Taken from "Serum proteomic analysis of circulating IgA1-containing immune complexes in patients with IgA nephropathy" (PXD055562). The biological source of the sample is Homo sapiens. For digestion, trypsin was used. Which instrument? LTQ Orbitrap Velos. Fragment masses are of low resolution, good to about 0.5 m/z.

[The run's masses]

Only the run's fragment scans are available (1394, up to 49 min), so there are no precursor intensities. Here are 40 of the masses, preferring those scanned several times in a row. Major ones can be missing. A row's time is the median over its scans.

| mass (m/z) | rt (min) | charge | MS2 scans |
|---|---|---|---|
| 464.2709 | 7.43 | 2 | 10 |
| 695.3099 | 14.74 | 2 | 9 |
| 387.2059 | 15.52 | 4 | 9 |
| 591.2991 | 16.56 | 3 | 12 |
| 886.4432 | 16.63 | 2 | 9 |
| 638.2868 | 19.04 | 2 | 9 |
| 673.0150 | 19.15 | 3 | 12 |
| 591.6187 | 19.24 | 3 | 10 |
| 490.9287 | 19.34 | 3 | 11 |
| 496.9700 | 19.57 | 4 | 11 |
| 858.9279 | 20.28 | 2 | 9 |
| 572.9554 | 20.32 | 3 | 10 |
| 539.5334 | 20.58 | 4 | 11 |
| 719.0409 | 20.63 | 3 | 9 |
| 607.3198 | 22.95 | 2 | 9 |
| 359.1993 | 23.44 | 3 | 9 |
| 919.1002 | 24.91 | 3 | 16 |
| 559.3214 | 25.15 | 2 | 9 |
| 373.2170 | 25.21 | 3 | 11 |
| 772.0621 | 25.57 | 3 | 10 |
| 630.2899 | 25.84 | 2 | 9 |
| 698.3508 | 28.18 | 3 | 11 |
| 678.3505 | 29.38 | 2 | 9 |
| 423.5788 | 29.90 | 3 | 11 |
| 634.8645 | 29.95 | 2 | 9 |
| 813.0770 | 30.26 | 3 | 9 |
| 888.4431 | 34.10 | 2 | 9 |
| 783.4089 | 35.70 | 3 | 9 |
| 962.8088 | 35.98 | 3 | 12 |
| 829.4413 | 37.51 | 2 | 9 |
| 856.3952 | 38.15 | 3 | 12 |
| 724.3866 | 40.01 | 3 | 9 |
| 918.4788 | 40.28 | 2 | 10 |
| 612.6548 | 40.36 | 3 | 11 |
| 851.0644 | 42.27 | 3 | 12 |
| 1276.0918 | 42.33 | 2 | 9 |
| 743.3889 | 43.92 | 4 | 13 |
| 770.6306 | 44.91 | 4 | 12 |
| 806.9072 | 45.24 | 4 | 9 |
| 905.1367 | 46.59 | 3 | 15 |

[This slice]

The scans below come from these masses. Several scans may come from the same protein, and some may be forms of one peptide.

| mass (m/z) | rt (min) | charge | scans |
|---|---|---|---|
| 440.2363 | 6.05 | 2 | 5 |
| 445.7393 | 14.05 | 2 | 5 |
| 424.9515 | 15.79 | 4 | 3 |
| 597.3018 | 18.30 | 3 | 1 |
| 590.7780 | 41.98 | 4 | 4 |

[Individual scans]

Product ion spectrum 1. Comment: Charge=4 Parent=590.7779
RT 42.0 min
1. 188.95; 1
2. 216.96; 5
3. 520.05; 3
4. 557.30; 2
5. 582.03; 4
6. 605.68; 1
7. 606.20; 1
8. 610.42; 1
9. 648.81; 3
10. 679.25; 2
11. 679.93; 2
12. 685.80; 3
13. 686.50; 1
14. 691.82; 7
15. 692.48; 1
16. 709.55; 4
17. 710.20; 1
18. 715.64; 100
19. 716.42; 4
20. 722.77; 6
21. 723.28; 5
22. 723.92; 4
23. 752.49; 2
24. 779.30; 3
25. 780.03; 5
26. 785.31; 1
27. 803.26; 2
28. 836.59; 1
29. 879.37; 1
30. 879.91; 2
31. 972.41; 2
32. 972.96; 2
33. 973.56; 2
Match: SEAEDASLLSFM(+15.99)QGYMKHATK
Chance of being right: 0.55
Other candidates: SEAEDASLLSFMQGYM(+15.99)KHATK, probability 0.40
Peak identities (best match): y12²⁺ at 722.77 | y13²⁺ at 779.30 | y13³⁺ at 520.05 | y17²⁺ at 972.41 | y17³⁺ at 648.81 | y18³⁺ at 691.82 | b2 at 216.96 | y19³⁺ or y6 at 715.64

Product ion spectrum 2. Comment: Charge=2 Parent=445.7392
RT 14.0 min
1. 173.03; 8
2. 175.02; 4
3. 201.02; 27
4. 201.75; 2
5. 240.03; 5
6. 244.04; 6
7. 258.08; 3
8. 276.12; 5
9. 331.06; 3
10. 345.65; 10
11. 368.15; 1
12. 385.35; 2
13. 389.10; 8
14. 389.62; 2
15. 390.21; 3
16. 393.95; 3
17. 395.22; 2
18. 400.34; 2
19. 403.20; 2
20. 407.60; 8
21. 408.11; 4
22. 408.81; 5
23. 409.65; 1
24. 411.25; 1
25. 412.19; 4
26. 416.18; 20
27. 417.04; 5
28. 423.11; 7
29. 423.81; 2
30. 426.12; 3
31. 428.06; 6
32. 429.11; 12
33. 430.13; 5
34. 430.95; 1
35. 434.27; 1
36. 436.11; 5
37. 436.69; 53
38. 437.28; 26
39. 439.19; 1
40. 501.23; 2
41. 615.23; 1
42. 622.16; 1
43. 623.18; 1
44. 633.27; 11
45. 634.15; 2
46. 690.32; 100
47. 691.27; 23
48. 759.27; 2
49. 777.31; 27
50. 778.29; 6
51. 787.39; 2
Match: EESRITR
Chance of being right: 0.25
Other candidates: LSWLDTR, probability 0.05; anything else, probability 0.70
Peak identities (best match): y1 at 175.02 | y2 at 276.12 | y3 at 389.10 | y2-H2O at 258.08 | parent-H2O²⁺ at 436.69

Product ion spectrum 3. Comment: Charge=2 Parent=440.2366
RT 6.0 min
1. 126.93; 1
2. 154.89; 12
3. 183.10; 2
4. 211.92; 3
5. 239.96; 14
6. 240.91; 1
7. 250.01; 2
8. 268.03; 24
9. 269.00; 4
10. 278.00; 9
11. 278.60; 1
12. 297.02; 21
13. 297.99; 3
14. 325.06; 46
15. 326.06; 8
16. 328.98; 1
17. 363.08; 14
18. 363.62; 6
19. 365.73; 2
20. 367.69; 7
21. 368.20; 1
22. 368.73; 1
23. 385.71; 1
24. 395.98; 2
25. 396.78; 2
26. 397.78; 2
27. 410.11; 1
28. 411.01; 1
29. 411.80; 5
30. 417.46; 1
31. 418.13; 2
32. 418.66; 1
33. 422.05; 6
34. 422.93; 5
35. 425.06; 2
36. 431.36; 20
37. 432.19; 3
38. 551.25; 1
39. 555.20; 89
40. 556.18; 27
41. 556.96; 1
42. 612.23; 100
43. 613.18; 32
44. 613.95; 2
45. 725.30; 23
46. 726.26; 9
Match: GPLGEPGPR
Chance of being right: 0.45
Other candidates: anything else, probability 0.55
Peak identities: y5 at 555.20 | y5²⁺ at 278.00 | y6 at 612.23 | y7 at 725.30 | y7²⁺ at 363.08 | y8²⁺ at 411.80 | b2 at 154.89 | b3 at 268.03 | b4 at 325.06 | b3-H2O at 250.01 | a3 at 239.96 | parent-H2O²⁺ at 431.36 | y5 iso1 at 556.18 | y6 iso1 at 613.18 | y7 iso1 at 726.26

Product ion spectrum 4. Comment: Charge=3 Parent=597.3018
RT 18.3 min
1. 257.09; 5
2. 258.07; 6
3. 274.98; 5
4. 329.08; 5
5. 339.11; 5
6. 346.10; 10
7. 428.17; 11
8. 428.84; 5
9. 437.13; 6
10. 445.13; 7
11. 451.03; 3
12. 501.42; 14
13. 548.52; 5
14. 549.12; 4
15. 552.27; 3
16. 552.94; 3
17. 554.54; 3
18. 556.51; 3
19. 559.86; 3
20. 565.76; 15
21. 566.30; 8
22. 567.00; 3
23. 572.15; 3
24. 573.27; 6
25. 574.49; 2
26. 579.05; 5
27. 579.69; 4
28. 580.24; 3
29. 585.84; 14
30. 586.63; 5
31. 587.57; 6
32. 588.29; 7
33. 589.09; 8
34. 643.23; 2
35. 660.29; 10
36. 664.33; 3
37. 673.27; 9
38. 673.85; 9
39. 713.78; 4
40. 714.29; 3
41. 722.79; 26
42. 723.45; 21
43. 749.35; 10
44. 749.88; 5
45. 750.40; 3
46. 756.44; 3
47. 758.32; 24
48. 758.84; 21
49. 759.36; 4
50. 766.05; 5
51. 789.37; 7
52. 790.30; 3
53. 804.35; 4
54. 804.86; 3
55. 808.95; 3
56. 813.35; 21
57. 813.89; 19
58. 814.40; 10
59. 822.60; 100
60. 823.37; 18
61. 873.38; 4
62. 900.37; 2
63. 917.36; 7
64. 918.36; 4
Match: TAKDALSSVQESQVAQQ
Chance of being right: 0.99
Peak identities: y2 at 274.98 | y3 at 346.10 | y4 at 445.13 | y5 at 573.27 | y6 at 660.29 | y7 at 789.37 | y8 at 917.36 | b9 at 873.38 | b10²⁺ at 501.42 | b11²⁺ at 565.76 | b13²⁺ at 673.27 | b14²⁺ at 722.79 | b15²⁺ at 758.32 | b16²⁺ at 822.60 | y2-H2O at 257.09 | y2-NH3 at 258.07 | y3-NH3 at 329.08 | b15-H2O²⁺ at 749.35 | b16-H2O²⁺ at 813.35 | y4-NH3 or b9-H2O²⁺ at 428.17 | y7 iso1 at 790.30 | y8 iso1 at 918.36

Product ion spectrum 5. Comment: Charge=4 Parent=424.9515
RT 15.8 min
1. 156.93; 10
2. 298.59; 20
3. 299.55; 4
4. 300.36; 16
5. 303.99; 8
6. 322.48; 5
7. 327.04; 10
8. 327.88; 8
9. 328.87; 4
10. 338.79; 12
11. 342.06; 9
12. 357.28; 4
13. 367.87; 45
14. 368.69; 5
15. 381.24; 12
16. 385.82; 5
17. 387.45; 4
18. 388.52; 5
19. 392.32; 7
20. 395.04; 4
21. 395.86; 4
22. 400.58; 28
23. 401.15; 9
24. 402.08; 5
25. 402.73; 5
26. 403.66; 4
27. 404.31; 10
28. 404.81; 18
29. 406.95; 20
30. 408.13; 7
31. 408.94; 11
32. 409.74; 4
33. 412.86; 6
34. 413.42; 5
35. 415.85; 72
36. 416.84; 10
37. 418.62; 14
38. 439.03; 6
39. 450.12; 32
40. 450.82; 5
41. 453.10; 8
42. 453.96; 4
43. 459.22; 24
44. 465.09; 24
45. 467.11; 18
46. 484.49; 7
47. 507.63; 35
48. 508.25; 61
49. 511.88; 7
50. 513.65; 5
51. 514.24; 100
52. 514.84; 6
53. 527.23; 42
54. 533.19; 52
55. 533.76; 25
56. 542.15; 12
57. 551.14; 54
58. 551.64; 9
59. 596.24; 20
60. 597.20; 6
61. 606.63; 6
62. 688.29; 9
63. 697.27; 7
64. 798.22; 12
Match: VGFYESDVM(+15.99)GRGHAR
Chance of being right: 0.95
Other candidates: VGFYESDVMGRGH(+15.99)AR, probability 0.05
Peak identities (best match): y6²⁺ at 327.04 | y7²⁺ at 400.58 | y8²⁺ at 450.12 | y9²⁺ at 507.63 | y10³⁺ at 367.87 | y12²⁺ at 697.27 | y14³⁺ at 533.19 | b2 at 156.93 | b3 at 303.99 | b4 at 467.11 | b7 at 798.22 | y12-H2O²⁺ at 688.29 | y5²⁺ or b5²⁺ at 298.59 | b10-H2O²⁺ or y10-H2O²⁺ at 542.15 | y10²⁺ or b10²⁺ at 551.14 | y5 or b5 at 596.24

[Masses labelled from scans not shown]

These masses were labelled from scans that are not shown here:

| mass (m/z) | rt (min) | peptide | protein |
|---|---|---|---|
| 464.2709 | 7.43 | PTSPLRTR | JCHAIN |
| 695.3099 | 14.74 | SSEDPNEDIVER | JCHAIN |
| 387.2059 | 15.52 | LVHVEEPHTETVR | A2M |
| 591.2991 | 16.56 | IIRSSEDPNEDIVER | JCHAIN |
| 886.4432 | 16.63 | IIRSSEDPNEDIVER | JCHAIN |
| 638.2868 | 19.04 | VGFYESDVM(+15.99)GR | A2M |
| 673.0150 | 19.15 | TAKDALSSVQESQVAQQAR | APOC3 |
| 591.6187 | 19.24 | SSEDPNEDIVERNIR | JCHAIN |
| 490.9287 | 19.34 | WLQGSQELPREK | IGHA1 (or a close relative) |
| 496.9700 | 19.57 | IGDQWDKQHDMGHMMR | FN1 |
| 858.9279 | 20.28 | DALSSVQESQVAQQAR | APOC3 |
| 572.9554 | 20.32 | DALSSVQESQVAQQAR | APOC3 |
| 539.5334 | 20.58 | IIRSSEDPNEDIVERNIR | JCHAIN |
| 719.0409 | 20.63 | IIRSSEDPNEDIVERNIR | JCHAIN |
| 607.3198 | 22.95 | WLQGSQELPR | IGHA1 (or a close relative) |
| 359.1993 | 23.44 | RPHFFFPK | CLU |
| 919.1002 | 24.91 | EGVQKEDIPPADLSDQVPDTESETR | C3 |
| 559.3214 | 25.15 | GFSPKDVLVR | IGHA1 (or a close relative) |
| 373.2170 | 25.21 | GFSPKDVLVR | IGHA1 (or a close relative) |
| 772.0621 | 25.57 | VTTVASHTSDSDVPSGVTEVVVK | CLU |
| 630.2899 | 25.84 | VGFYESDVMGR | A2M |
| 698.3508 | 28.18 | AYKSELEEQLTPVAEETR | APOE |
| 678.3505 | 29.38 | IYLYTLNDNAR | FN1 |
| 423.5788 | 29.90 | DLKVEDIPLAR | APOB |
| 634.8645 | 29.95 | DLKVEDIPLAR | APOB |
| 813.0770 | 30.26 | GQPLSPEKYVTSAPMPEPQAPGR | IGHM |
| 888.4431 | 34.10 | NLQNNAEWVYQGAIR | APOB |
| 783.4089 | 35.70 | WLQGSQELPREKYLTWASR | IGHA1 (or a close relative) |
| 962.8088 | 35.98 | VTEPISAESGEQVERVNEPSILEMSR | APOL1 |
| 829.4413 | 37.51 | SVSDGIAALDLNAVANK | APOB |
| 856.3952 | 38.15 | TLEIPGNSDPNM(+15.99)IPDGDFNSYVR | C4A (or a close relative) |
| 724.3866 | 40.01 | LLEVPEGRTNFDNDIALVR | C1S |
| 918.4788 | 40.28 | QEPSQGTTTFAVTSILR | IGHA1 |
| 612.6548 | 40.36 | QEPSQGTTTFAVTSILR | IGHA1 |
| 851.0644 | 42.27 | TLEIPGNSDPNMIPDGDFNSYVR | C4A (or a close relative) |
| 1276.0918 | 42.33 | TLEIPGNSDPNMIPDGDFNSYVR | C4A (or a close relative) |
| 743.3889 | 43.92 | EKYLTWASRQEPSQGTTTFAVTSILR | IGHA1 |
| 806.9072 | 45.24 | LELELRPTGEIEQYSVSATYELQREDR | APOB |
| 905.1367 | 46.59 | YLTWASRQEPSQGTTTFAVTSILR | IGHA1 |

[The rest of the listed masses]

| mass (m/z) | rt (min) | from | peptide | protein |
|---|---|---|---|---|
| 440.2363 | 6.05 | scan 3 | GPLGEPGPR (only a guess) | - |
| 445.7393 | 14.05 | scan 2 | EESRITR (only a guess) | MUC19, if the peptide is right |
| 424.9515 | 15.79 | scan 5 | VGFYESDVM(+15.99)GRGHAR (site uncertain) | A2M |
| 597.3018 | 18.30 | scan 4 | TAKDALSSVQESQVAQQ | APOC3 |
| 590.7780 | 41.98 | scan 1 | SEAEDASLLSFM(+15.99)QGYMKHATK (site uncertain) | APOC3 |
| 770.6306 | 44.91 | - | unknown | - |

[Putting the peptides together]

- Scans 1 and 4: 2 peptides of Apolipoprotein C-III (APOC3, P02656). These scans cover residues 21-58 of its 99 residues.